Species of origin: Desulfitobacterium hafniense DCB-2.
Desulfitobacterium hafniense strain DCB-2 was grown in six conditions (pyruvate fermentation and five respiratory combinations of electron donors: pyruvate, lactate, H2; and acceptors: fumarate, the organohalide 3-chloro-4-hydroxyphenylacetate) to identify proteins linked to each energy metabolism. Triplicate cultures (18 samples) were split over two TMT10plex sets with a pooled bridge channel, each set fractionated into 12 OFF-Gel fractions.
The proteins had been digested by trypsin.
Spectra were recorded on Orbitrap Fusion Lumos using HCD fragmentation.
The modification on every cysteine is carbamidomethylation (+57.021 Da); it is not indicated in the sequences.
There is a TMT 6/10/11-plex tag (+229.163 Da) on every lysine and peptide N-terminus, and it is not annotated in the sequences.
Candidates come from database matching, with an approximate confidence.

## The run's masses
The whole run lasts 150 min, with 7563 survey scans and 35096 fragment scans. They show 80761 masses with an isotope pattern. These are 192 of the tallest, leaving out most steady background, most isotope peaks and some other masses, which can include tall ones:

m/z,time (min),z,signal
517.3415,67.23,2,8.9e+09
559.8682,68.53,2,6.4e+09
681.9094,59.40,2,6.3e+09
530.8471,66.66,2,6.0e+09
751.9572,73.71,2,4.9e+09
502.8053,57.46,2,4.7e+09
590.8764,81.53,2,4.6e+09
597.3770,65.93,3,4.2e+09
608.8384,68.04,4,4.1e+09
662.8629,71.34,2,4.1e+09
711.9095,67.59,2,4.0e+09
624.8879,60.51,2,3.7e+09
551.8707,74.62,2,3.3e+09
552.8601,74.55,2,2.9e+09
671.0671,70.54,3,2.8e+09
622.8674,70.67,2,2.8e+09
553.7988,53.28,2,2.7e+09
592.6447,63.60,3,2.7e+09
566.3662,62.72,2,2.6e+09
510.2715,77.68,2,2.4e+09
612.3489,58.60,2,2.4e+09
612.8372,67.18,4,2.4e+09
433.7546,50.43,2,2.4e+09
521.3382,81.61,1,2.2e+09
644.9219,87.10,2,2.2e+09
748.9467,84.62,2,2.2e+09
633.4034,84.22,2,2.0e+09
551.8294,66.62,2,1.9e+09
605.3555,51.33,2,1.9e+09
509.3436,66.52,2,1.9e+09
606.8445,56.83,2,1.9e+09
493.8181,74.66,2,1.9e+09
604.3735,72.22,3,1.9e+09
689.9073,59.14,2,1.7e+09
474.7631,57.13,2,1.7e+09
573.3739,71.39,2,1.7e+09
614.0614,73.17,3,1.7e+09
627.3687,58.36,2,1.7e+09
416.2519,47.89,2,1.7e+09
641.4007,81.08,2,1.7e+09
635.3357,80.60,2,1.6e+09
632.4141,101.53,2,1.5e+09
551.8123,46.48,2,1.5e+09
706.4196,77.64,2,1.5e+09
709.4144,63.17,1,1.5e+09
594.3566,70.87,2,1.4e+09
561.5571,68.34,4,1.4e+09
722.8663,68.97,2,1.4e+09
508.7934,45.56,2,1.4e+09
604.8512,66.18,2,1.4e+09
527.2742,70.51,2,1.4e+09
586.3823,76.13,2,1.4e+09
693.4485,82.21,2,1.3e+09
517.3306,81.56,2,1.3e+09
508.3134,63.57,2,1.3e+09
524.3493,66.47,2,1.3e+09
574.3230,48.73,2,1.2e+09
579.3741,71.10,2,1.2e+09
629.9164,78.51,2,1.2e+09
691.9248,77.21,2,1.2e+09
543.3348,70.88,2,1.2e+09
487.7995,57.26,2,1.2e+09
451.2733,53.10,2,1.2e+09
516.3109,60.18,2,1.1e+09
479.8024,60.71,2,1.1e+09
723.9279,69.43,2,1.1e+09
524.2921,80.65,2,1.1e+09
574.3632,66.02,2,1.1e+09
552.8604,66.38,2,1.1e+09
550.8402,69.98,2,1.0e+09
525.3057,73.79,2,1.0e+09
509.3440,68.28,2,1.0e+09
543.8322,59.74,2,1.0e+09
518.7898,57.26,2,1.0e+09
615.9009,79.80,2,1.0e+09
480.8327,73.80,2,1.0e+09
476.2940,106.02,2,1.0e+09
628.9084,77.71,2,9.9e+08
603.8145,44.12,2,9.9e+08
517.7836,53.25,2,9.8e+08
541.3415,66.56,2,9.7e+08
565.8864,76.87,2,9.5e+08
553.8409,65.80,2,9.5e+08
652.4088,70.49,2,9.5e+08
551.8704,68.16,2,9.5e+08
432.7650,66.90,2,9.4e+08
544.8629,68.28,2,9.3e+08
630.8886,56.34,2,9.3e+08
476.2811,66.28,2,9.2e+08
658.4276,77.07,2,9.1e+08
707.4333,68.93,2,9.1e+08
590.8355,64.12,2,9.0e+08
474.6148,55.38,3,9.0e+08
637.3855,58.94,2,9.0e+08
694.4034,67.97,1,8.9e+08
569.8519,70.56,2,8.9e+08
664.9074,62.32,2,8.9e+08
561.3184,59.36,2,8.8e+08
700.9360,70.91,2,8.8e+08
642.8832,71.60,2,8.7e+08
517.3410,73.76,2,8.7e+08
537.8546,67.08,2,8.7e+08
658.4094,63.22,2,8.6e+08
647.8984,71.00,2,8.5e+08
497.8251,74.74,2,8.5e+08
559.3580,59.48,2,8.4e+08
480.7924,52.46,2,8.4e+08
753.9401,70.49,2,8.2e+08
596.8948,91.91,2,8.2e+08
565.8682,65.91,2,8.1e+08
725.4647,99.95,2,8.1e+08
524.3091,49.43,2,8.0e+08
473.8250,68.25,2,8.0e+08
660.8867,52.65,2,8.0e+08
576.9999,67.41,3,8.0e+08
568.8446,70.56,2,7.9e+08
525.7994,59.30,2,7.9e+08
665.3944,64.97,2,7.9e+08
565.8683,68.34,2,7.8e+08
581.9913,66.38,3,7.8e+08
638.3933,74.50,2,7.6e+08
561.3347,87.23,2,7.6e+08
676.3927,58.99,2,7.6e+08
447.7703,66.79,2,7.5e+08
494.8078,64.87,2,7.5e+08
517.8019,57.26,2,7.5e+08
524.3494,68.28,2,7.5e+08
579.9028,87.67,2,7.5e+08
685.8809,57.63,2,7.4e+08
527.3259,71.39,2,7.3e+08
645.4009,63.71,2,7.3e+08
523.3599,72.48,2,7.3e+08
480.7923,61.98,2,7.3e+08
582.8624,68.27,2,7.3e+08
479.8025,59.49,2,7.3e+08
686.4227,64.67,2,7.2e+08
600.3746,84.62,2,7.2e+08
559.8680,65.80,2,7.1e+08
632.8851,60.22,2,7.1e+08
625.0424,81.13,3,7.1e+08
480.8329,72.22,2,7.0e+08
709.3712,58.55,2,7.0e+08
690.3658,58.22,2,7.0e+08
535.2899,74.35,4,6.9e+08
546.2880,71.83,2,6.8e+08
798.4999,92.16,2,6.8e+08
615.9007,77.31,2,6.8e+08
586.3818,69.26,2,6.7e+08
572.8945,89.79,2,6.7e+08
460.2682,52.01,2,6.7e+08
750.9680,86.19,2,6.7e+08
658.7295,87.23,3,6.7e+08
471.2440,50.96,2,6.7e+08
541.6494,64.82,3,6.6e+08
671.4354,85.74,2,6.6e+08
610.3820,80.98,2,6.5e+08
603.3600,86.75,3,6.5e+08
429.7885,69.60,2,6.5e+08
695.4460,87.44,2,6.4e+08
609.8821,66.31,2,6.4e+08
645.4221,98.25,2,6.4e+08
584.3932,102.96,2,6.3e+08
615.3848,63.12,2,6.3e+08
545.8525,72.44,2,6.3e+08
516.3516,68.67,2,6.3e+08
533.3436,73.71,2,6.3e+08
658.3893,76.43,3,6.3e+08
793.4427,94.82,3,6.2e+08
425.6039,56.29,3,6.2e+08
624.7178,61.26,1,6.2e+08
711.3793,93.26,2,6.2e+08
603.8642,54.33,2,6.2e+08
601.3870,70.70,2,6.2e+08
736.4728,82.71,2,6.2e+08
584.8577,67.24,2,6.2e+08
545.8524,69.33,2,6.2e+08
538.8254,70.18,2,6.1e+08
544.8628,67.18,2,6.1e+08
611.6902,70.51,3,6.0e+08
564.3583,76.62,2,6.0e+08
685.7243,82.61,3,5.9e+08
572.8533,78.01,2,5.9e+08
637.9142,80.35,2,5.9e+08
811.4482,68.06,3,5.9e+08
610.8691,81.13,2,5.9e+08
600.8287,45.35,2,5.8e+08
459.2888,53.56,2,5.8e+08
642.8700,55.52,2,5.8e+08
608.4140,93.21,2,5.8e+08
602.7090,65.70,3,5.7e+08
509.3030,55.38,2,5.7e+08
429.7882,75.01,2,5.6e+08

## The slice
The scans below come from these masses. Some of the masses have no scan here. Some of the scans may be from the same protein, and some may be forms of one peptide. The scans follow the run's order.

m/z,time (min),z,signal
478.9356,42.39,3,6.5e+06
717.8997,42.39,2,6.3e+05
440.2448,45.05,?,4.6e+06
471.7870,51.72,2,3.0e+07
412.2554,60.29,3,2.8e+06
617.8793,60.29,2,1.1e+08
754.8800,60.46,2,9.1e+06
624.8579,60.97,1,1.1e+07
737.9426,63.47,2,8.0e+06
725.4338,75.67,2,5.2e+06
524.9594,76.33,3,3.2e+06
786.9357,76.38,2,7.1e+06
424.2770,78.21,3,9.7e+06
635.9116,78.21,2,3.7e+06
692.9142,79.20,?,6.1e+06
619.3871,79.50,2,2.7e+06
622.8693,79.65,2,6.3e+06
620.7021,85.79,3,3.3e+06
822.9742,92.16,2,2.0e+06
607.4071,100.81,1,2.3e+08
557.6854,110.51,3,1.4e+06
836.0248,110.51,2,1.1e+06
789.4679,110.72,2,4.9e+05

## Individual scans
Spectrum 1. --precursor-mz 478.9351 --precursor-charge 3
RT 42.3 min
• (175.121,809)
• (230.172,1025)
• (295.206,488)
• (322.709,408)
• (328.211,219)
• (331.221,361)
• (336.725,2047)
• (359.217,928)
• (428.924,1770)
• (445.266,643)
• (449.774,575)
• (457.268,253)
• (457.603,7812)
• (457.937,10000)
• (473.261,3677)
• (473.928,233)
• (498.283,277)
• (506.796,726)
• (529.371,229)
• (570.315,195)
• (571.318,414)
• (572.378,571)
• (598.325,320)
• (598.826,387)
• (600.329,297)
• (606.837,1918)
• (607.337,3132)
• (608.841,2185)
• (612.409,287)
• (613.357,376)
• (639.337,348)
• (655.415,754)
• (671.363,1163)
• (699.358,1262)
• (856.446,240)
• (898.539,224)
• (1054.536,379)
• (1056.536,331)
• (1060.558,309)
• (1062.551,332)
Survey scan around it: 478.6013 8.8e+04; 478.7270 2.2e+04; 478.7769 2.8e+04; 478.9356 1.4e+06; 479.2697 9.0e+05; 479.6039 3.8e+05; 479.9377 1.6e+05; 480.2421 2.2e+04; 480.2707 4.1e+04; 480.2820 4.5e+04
Matched peaks: 175.121 y1, 295.206 y3^2, 359.217 b1, 473.261 b2, 570.315 b3, 699.358 b4, 572.378 y3-17, 898.539 y6-64, 331.221 a1, 445.266 a2, 671.363 a4, 457.603 prec-64^3, 230.172 cleaved tag, 457.937 prec-64^3 13C
Proposed sequence: ENPEM[Oxidation]GKR, 0.99
Source protein: Glutamine--tRNA ligase (glnS, B8G0E0)

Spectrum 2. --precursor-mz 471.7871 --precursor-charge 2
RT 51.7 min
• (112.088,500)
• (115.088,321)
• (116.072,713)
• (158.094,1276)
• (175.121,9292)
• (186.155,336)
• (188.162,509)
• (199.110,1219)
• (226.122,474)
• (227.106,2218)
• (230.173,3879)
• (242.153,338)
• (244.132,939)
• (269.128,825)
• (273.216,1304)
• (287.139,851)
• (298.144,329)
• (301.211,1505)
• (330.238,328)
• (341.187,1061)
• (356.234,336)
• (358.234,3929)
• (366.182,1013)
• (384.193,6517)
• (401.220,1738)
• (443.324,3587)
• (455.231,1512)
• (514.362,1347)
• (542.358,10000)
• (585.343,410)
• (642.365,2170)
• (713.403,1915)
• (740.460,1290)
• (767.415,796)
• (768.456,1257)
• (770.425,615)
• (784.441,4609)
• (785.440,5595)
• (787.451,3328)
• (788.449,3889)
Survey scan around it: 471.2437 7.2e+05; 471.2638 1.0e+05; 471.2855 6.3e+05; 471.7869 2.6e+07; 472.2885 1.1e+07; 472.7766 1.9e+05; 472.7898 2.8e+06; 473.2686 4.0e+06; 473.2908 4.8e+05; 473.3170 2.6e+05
Matched peaks: 175.121 y1, 401.220 y3, 585.343 y5, 642.365 y6, 301.211 b1, 358.234 b2, 542.358 b4, 768.456 b6, 158.094 y1-17, 287.139 y2-17, 384.193 y3-17, 455.231 y4-17, 273.216 a1, 330.238 a2, 443.324 a3, 514.362 a4, 740.460 a6, 199.110 internal PE-28, 227.106 internal PE, 242.153 internal GIA, 298.144 internal APE, 112.088 R-17 immonium, 230.173 cleaved tag
Proposed sequence: AGIAPER, 0.45
Source protein: Formamidopyrimidine-DNA glycosylase (mutM, B8FU83), if the peptide is right

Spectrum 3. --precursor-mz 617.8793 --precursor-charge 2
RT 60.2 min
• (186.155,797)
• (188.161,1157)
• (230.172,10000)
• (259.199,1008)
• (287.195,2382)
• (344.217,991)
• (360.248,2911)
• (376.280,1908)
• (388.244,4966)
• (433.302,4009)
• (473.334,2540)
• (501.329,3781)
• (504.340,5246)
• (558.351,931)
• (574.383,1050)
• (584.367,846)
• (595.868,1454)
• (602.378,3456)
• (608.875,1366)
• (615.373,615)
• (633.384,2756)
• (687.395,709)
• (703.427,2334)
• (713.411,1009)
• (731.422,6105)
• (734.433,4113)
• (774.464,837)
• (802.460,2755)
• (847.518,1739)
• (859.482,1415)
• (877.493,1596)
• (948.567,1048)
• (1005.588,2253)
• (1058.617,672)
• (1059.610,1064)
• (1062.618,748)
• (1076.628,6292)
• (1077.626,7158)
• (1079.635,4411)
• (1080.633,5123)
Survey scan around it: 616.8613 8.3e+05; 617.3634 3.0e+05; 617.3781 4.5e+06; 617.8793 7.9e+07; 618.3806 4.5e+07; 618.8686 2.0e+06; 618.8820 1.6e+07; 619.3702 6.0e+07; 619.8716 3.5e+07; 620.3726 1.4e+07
Matched peaks: 376.280 y1, 433.302 y2, 504.340 y3, 633.384 y4, 734.433 y5, 847.518 y6, 948.567 y7, 287.195 b1, 388.244 b2, 501.329 b3, 602.378 b4, 731.422 b5, 802.460 b6, 859.482 b7, 615.373 y4-18, 584.367 b4-18, 713.411 b5-18, 259.199 a1, 360.248 a2, 473.334 a3, 574.383 a4, 703.427 a5, 774.464 a6, 608.875 prec-18^2, 230.172 cleaved tag
Proposed sequence: GTLTEAGK, 0.99
Source protein: Glutamine--tRNA ligase (glnS, B8G0E0)

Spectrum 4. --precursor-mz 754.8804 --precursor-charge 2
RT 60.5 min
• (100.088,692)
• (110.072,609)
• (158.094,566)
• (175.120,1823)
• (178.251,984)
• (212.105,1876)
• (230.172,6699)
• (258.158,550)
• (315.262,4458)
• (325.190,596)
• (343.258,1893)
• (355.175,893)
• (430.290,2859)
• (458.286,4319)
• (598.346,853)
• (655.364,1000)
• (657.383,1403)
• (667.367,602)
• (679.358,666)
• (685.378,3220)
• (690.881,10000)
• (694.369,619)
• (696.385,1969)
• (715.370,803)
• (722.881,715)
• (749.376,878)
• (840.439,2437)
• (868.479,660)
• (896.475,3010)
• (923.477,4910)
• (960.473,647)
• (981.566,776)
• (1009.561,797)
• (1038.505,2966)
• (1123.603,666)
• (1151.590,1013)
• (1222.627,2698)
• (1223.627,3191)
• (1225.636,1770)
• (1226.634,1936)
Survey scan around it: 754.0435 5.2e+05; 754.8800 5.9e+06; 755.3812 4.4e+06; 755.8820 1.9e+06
Matched peaks: 175.120 y1, 343.258 b1, 458.286 b2, 749.376 b5, 960.473 b7, 158.094 y1-17, 258.158 y2-64, 696.385 y6-64, 840.439 y8-64, 598.346 b4-64, 685.378 b5-64, 896.475 b7-64, 1009.561 b8-64, 1123.603 b9-64, 315.262 a1, 430.290 a2, 722.881 prec-64^2, 325.190 internal PNI, 230.172 cleaved tag
Proposed sequence: IDM[Oxidation]GSPNINM[Oxidation]R, 0.99
Source protein: Glutamine--tRNA ligase (glnS, B8G0E0)

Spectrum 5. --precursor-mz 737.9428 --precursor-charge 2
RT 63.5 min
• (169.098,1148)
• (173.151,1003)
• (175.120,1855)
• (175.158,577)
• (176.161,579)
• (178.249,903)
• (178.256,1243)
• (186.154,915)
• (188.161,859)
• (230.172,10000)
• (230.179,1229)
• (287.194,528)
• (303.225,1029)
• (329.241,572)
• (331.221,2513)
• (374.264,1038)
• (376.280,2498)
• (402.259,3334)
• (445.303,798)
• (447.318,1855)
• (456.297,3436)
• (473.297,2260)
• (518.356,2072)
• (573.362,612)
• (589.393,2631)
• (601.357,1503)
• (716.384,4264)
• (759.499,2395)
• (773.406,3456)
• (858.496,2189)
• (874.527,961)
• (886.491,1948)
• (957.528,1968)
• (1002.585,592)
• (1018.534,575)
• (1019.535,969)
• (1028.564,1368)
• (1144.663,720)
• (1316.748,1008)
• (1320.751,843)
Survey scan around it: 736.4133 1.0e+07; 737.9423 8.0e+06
Matched peaks: 376.280 y1, 447.318 y2, 518.356 y3, 589.393 y4, 759.499 y6, 874.527 y7, 1002.585 y8, 1144.663 y10, 331.221 b1, 402.259 b2, 473.297 b3, 601.357 b4, 716.384 b5, 773.406 b6, 886.491 b7, 957.528 b8, 1028.564 b9, 303.225 a1, 374.264 a2, 445.303 a3, 573.362 a4, 858.496 a7, 230.172 cleaved tag
Proposed sequence: TAAQDGIAAAK, 0.99
Source protein: UPF0210 protein Dhaf_1127 (Dhaf_1127, B8FZW3)

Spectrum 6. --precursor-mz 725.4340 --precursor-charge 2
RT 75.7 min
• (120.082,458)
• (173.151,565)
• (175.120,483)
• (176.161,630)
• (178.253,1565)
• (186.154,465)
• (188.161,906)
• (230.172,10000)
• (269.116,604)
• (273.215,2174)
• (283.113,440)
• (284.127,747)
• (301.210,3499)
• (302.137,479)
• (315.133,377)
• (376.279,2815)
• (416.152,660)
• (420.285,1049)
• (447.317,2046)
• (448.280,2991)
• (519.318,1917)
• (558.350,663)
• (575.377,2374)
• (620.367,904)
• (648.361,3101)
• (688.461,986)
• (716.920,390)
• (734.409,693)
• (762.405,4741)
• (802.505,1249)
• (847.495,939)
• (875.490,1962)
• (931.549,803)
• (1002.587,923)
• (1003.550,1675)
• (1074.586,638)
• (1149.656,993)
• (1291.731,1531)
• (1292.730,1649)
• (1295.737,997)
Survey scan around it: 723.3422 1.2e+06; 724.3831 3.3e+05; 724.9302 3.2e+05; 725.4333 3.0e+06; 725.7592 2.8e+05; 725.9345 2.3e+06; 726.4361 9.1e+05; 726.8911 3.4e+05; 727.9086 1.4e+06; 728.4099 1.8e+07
Matched peaks: 376.279 y1, 447.317 y2, 575.377 y3, 688.461 y4, 802.505 y5, 931.549 y6, 1002.587 y7, 1149.656 y8, 301.210 b1, 448.280 b2, 519.318 b3, 648.361 b4, 762.405 b5, 875.490 b6, 1003.550 b7, 1074.586 b8, 558.350 y3-17, 273.215 a1, 420.285 a2, 620.367 a4, 734.409 a5, 847.495 a6, 716.920 prec-17^2, 315.133 internal AEN, 120.082 F immonium, 230.172 cleaved tag
Proposed sequence: AFAENIQAK, 0.99
Source protein: N-acetylmuramoyl-L-alanine amidase (Dhaf_4820, B8FZ63)

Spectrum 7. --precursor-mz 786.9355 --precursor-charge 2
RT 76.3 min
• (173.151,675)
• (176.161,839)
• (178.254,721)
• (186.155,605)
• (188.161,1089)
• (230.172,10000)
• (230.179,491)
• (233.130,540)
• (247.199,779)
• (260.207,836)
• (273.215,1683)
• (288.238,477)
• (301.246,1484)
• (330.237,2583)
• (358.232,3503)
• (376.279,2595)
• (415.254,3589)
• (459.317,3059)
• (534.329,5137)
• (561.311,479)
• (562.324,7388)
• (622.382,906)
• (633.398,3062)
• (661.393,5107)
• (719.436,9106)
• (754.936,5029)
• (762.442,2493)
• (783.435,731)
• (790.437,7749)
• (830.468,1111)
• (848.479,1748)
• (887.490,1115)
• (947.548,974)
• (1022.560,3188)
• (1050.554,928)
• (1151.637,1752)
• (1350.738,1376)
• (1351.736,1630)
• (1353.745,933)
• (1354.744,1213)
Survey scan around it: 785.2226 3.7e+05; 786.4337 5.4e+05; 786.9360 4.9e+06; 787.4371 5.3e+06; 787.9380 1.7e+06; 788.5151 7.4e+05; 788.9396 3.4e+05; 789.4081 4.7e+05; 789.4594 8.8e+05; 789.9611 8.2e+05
Matched peaks: 376.279 y1, 783.435 y4, 358.232 b1, 415.254 b2, 562.324 b3, 661.393 b4, 790.437 b5, 887.490 b6, 1050.554 b7, 459.317 y2-64, 622.382 y3-64, 719.436 y4-64, 848.479 y5-64, 947.548 y6-64, 1151.637 y8-64, 330.237 a1, 534.329 a3, 633.398 a4, 762.442 a5, 1022.560 a7, 754.936 prec-64^2, 230.172 cleaved tag
Proposed sequence: QGFVEPYM[Oxidation]K, 0.99
Source protein: Glutamine--tRNA ligase (glnS, B8G0E0)

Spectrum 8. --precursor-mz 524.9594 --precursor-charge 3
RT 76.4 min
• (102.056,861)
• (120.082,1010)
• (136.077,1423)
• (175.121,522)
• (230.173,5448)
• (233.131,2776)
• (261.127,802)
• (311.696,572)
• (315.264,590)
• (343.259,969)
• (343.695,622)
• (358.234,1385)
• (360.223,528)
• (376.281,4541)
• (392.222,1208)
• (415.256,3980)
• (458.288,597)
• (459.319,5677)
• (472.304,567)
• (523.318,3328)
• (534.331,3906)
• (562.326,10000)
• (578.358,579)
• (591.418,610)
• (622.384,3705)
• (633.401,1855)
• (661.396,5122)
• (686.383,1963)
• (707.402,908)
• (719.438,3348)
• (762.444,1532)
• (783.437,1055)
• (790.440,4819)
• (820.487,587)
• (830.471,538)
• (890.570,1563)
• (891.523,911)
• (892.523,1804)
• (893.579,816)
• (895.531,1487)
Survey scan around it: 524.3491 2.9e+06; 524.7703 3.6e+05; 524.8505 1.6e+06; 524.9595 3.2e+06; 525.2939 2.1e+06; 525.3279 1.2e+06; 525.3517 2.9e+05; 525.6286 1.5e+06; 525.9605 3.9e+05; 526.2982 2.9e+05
The same neutral mass as scan 7, at another charge and at about the same time. Shared peaks include scan 7's b1, b2, b3, b4, b5, y1 and y4.
Matched peaks: 376.281 y1, 523.318 y2, 686.383 y3, 343.695 y3^2, 783.437 y4, 392.222 y4^2, 358.234 b1, 415.256 b2, 562.326 b3, 661.396 b4, 790.440 b5, 459.319 y2-64, 622.384 y3-64, 311.696 y3-64^2, 719.438 y4-64, 360.223 y4-64^2, 534.331 a3, 633.401 a4, 762.444 a5, 233.131 internal PY-28, 261.127 internal PY, 102.056 E immonium, 120.082 F immonium, 136.077 Y immonium, 230.173 cleaved tag
Proposed sequence: QGFVEPYM[Oxidation]K, 0.99
Source protein: Glutamine--tRNA ligase (glnS, B8G0E0)

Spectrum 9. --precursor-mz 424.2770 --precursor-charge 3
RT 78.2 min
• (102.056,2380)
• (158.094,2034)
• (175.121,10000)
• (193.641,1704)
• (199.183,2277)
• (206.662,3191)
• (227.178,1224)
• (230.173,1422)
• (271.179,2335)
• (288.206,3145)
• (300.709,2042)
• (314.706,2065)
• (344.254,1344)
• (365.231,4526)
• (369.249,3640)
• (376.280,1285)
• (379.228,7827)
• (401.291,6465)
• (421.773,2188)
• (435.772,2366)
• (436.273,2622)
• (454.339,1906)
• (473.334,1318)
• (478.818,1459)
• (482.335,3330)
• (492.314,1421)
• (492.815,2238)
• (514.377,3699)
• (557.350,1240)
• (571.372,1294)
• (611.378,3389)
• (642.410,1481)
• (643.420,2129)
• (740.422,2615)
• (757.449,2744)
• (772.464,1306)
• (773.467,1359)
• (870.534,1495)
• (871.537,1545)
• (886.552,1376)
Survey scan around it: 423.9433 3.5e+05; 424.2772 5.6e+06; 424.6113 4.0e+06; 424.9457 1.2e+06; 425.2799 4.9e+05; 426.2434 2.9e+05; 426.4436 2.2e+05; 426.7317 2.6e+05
Matched peaks: 175.121 y1, 288.206 y2, 401.291 y3, 514.377 y4, 643.420 y5, 772.464 y6, 193.641 b1^2, 314.706 b3^2, 757.449 b4, 379.228 b4^2, 870.534 b5, 435.772 b5^2, 492.314 b6^2, 158.094 y1-17, 271.179 y2-17, 482.335 b2-17, 611.378 b3-17, 740.422 b4-17, 199.183 internal IL-28, 227.178 internal IL, 102.056 E immonium, 230.173 cleaved tag, 436.273 b5^2 13C, 871.537 b5 13C
Proposed sequence: RIEEILIR, 0.99
Source protein: Formamidopyrimidine-DNA glycosylase (mutM, B8FU83)

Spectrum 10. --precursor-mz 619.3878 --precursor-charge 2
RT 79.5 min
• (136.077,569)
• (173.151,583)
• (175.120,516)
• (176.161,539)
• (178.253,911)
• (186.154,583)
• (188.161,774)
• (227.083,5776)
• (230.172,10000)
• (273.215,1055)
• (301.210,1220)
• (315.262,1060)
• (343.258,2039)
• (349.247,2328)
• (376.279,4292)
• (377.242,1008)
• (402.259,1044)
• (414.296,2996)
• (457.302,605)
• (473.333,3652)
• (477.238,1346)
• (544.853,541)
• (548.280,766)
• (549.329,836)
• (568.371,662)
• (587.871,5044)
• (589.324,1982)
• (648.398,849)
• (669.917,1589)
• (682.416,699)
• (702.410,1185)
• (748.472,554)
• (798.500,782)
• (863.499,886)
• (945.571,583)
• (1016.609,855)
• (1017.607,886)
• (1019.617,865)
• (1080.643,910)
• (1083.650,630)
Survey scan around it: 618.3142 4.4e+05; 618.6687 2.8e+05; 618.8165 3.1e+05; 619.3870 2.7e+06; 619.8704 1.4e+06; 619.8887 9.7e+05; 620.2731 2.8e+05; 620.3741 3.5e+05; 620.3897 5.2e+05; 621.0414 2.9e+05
Matched peaks: 376.279 y1, 301.210 b1, 402.259 b2, 549.329 b3, 648.398 b4, 273.215 a1, 230.172 cleaved tag
Proposed sequence: ATFVVDK, 0.65
Source protein: Glycosyl transferase group 1 (Dhaf_4496, B8FWJ9), if the peptide is right

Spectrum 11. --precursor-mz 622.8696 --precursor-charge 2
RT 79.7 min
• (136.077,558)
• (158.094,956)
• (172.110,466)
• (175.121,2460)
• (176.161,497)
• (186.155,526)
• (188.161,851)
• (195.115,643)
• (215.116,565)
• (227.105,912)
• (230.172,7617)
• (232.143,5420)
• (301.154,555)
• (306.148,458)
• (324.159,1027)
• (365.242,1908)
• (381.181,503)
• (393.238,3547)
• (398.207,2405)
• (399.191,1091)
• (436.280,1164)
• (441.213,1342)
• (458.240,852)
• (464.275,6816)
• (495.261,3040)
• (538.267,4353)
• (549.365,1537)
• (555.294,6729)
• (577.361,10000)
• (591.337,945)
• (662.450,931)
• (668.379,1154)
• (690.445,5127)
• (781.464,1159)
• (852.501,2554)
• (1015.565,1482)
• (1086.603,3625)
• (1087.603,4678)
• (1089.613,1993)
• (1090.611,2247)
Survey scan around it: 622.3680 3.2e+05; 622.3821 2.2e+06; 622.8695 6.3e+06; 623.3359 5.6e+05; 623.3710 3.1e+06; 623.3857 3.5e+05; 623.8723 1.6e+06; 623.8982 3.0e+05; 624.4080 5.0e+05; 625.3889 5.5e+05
Matched peaks: 175.121 y1, 232.143 y2, 458.240 y4, 555.294 y5, 668.379 y6, 781.464 y7, 852.501 y8, 393.238 b1, 464.275 b2, 577.361 b3, 690.445 b4, 158.094 y1-17, 215.116 y2-17, 441.213 y4-17, 538.267 y5-17, 365.242 a1, 436.280 a2, 549.365 a3, 662.450 a4, 195.115 internal PP, 227.105 internal PE, 306.148 internal PPE-18, 324.159 internal PPE, 381.181 internal PPEG, 136.077 Y immonium, 230.172 cleaved tag
Proposed sequence: YALIPPEGR, 0.99
Source protein: Cupin 2 conserved barrel domain protein (Dhaf_1181, B8G124)

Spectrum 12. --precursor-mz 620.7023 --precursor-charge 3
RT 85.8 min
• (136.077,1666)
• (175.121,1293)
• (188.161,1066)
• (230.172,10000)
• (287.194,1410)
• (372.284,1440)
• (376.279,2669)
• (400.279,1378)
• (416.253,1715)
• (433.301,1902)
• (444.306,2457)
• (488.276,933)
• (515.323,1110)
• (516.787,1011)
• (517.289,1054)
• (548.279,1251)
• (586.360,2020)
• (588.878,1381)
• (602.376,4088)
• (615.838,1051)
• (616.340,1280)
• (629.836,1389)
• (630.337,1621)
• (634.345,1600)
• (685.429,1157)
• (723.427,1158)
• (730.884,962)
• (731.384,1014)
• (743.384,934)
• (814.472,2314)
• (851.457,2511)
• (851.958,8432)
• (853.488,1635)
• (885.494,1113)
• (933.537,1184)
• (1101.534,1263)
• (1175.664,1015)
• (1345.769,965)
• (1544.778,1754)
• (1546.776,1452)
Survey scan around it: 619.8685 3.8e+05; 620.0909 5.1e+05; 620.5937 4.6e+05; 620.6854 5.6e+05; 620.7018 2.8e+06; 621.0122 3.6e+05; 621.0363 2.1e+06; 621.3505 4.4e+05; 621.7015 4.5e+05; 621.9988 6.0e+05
Matched peaks: 175.121 y1, 933.537 y6, 1175.664 y8, 1345.769 y10, 416.253 b1, 515.323 b2, 586.360 b3, 685.429 b4, 814.472 b5, 230.172 cleaved tag
Proposed sequence: WVAVELSAENKR, 0.99
Source protein: dTDP-4-dehydrorhamnose 3,5-epimerase (Dhaf_4471, B8FVS1)

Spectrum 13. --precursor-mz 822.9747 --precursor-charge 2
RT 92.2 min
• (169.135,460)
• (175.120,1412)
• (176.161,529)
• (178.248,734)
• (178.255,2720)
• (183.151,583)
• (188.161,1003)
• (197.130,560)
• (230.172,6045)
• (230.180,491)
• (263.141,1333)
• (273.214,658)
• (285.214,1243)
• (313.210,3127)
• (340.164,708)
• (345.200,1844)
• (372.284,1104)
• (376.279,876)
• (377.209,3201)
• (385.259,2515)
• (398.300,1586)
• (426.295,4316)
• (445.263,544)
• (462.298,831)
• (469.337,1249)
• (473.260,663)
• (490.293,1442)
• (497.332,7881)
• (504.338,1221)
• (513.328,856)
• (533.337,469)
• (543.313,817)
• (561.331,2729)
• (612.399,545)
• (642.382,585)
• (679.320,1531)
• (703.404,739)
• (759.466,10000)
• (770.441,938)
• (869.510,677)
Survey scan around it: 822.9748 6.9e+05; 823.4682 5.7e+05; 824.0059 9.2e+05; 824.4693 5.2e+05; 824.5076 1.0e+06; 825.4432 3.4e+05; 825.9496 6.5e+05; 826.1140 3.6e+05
Matched peaks: 175.120 y1, 385.259 y3, 543.313 b4, 642.382 b5, 770.441 b6, 869.510 b7, 230.172 cleaved tag
Proposed sequence: GQAGVQVLYDPLR, 0.85
Source protein: Molybdopterin oxidoreductase (Dhaf_1197, B8G140)

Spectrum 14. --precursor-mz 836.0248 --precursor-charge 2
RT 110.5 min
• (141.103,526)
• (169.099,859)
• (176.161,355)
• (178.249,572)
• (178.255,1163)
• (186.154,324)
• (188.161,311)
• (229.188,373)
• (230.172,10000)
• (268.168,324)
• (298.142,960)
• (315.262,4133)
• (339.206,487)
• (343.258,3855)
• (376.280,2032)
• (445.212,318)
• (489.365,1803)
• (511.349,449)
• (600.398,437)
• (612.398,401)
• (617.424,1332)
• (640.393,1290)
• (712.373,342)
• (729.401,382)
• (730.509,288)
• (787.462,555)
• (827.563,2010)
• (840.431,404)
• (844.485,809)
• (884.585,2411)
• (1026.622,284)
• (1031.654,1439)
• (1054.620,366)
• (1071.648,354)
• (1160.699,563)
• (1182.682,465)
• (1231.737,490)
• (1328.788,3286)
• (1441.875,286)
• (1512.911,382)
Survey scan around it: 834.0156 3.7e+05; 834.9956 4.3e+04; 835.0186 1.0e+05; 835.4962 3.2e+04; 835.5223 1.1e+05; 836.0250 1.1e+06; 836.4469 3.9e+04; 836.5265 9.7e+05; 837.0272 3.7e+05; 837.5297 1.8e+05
Matched peaks: 376.280 y1, 489.365 y2, 617.424 y3, 730.509 y4, 827.563 y5, 884.585 y6, 1031.654 y7, 1160.699 y8, 1231.737 y9, 1328.788 y10, 343.258 b1, 511.349 b3, 640.393 b4, 787.462 b5, 844.485 b6, 1054.620 b8, 1182.682 b9, 600.398 y3-17, 315.262 a1, 612.398 a4, 1026.622 a8, 141.103 internal PA-28, 169.099 internal PA, 268.168 internal GPL, 298.142 internal PAE, 339.206 internal PLQ, 445.212 internal PAEF, 230.172 cleaved tag
Proposed sequence: LPAEFGPLQLK, 0.99
Source protein: Cobalamin B12-binding domain protein (Dhaf_0195, B8FZI0)

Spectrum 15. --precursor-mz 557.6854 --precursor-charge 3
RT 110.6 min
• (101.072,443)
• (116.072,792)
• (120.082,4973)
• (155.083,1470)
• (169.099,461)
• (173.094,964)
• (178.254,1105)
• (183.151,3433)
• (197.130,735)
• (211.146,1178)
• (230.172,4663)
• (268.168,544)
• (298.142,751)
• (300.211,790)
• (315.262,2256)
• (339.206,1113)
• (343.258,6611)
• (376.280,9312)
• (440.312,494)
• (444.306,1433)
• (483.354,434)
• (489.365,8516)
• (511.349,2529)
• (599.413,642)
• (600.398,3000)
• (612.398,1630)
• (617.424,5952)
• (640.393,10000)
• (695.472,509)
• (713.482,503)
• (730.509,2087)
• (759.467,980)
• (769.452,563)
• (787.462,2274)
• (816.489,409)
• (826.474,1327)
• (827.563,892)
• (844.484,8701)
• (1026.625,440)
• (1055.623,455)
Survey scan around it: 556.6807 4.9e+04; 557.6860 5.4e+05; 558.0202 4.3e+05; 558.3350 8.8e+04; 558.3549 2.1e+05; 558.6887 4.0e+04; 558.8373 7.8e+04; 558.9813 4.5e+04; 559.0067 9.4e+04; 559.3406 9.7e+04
The same neutral mass as scan 14, at another charge and at about the same time. Shared peaks include scan 14's b4, b5, b6, y1, y2, y3, y4 and y5.
Matched peaks: 376.280 y1, 489.365 y2, 617.424 y3, 730.509 y4, 827.563 y5, 343.258 b1, 440.312 b2, 511.349 b3, 640.393 b4, 787.462 b5, 844.484 b6, 599.413 y3-18, 600.398 y3-17, 713.482 y4-17, 769.452 b5-18, 826.474 b6-18, 315.262 a1, 483.354 a3, 612.398 a4, 759.467 a5, 816.489 a6, 155.083 internal GP, 169.099 internal PA, 183.151 internal PL-28, 211.146 internal PL, 268.168 internal GPL, 298.142 internal PAE, 339.206 internal PLQ, 101.072 Q immonium, 120.082 F immonium, 230.172 cleaved tag
Proposed sequence: LPAEFGPLQLK, 0.99
Source protein: Cobalamin B12-binding domain protein (Dhaf_0195, B8FZI0)

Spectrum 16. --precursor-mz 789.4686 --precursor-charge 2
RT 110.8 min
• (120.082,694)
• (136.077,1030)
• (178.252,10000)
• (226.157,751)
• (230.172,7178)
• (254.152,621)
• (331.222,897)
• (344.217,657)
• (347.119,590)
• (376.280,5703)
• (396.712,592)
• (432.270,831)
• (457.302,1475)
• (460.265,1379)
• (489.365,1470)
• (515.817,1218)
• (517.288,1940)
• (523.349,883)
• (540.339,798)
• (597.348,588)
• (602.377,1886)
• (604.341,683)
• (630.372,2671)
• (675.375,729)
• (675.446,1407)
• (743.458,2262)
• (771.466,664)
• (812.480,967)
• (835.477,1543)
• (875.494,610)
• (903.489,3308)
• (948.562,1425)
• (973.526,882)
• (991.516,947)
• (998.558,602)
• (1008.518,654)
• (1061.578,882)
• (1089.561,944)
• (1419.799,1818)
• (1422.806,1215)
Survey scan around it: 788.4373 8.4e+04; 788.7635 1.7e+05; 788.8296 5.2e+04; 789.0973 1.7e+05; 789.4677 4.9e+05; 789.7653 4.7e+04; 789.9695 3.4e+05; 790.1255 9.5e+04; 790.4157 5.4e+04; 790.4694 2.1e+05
Matched peaks: 376.280 y1, 489.365 y2, 675.446 y3, 835.477 y4, 948.562 y5, 331.222 b1, 460.265 b2, 517.288 b3, 630.372 b4, 743.458 b5, 903.489 b6, 432.270 a2, 602.377 a4, 875.494 a6, 230.172 cleaved tag
Proposed sequence: TEGLLCWIK, 0.99
Source protein: HEPN domain protein (Dhaf_3857, B8FS85)

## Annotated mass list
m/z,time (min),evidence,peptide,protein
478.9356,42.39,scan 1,ENPEM[Oxidation]GKR,glnS
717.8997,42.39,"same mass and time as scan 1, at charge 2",ENPEM[Oxidation]GKR,glnS
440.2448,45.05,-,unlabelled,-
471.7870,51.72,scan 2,AGIAPER (only a guess),"mutM, if the peptide is right"
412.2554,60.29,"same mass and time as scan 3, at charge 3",GTLTEAGK,glnS
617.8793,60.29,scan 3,GTLTEAGK,glnS
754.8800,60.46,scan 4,IDM[Oxidation]GSPNINM[Oxidation]R,glnS
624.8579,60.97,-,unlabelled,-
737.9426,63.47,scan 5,TAAQDGIAAAK,UPF0210 protein Dhaf_1127 (B8FZW3)
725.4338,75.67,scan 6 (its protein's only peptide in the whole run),AFAENIQAK,N-acetylmuramoyl-L-alanine amidase (B8FZ63) (rests on one peptide)
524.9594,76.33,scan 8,QGFVEPYM[Oxidation]K,glnS
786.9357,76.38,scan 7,QGFVEPYM[Oxidation]K,glnS
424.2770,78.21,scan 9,RIEEILIR,mutM
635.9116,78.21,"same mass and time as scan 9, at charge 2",RIEEILIR,mutM
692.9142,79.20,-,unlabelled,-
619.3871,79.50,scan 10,ATFVVDK (uncertain),"Glycosyl transferase group 1 (B8FWJ9), if the peptide is right"
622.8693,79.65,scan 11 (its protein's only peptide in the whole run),YALIPPEGR,Cupin 2 conserved barrel domain protein (B8G124) (rests on one peptide)
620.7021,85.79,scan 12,WVAVELSAENKR,"dTDP-4-dehydrorhamnose 3,5-epimerase (B8FVS1)"
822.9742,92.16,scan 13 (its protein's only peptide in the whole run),GQAGVQVLYDPLR,Molybdopterin oxidoreductase (B8G140) (rests on one peptide)
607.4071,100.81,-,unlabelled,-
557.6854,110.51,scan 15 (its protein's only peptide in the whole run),LPAEFGPLQLK,Cobalamin B12-binding domain protein (B8FZI0) (rests on one peptide)
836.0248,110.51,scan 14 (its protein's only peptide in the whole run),LPAEFGPLQLK,Cobalamin B12-binding domain protein (B8FZI0) (rests on one peptide)
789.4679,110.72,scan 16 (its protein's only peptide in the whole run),TEGLLCWIK,HEPN domain protein (B8FS85) (rests on one peptide)

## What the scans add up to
- Scans 1, 3, 4, 7 and 8: 4 peptides of Glutamine--tRNA ligase (glnS, B8G0E0). These scans cover residues 133-140, 175-185, 370-377 and 490-498 of its 540 residues.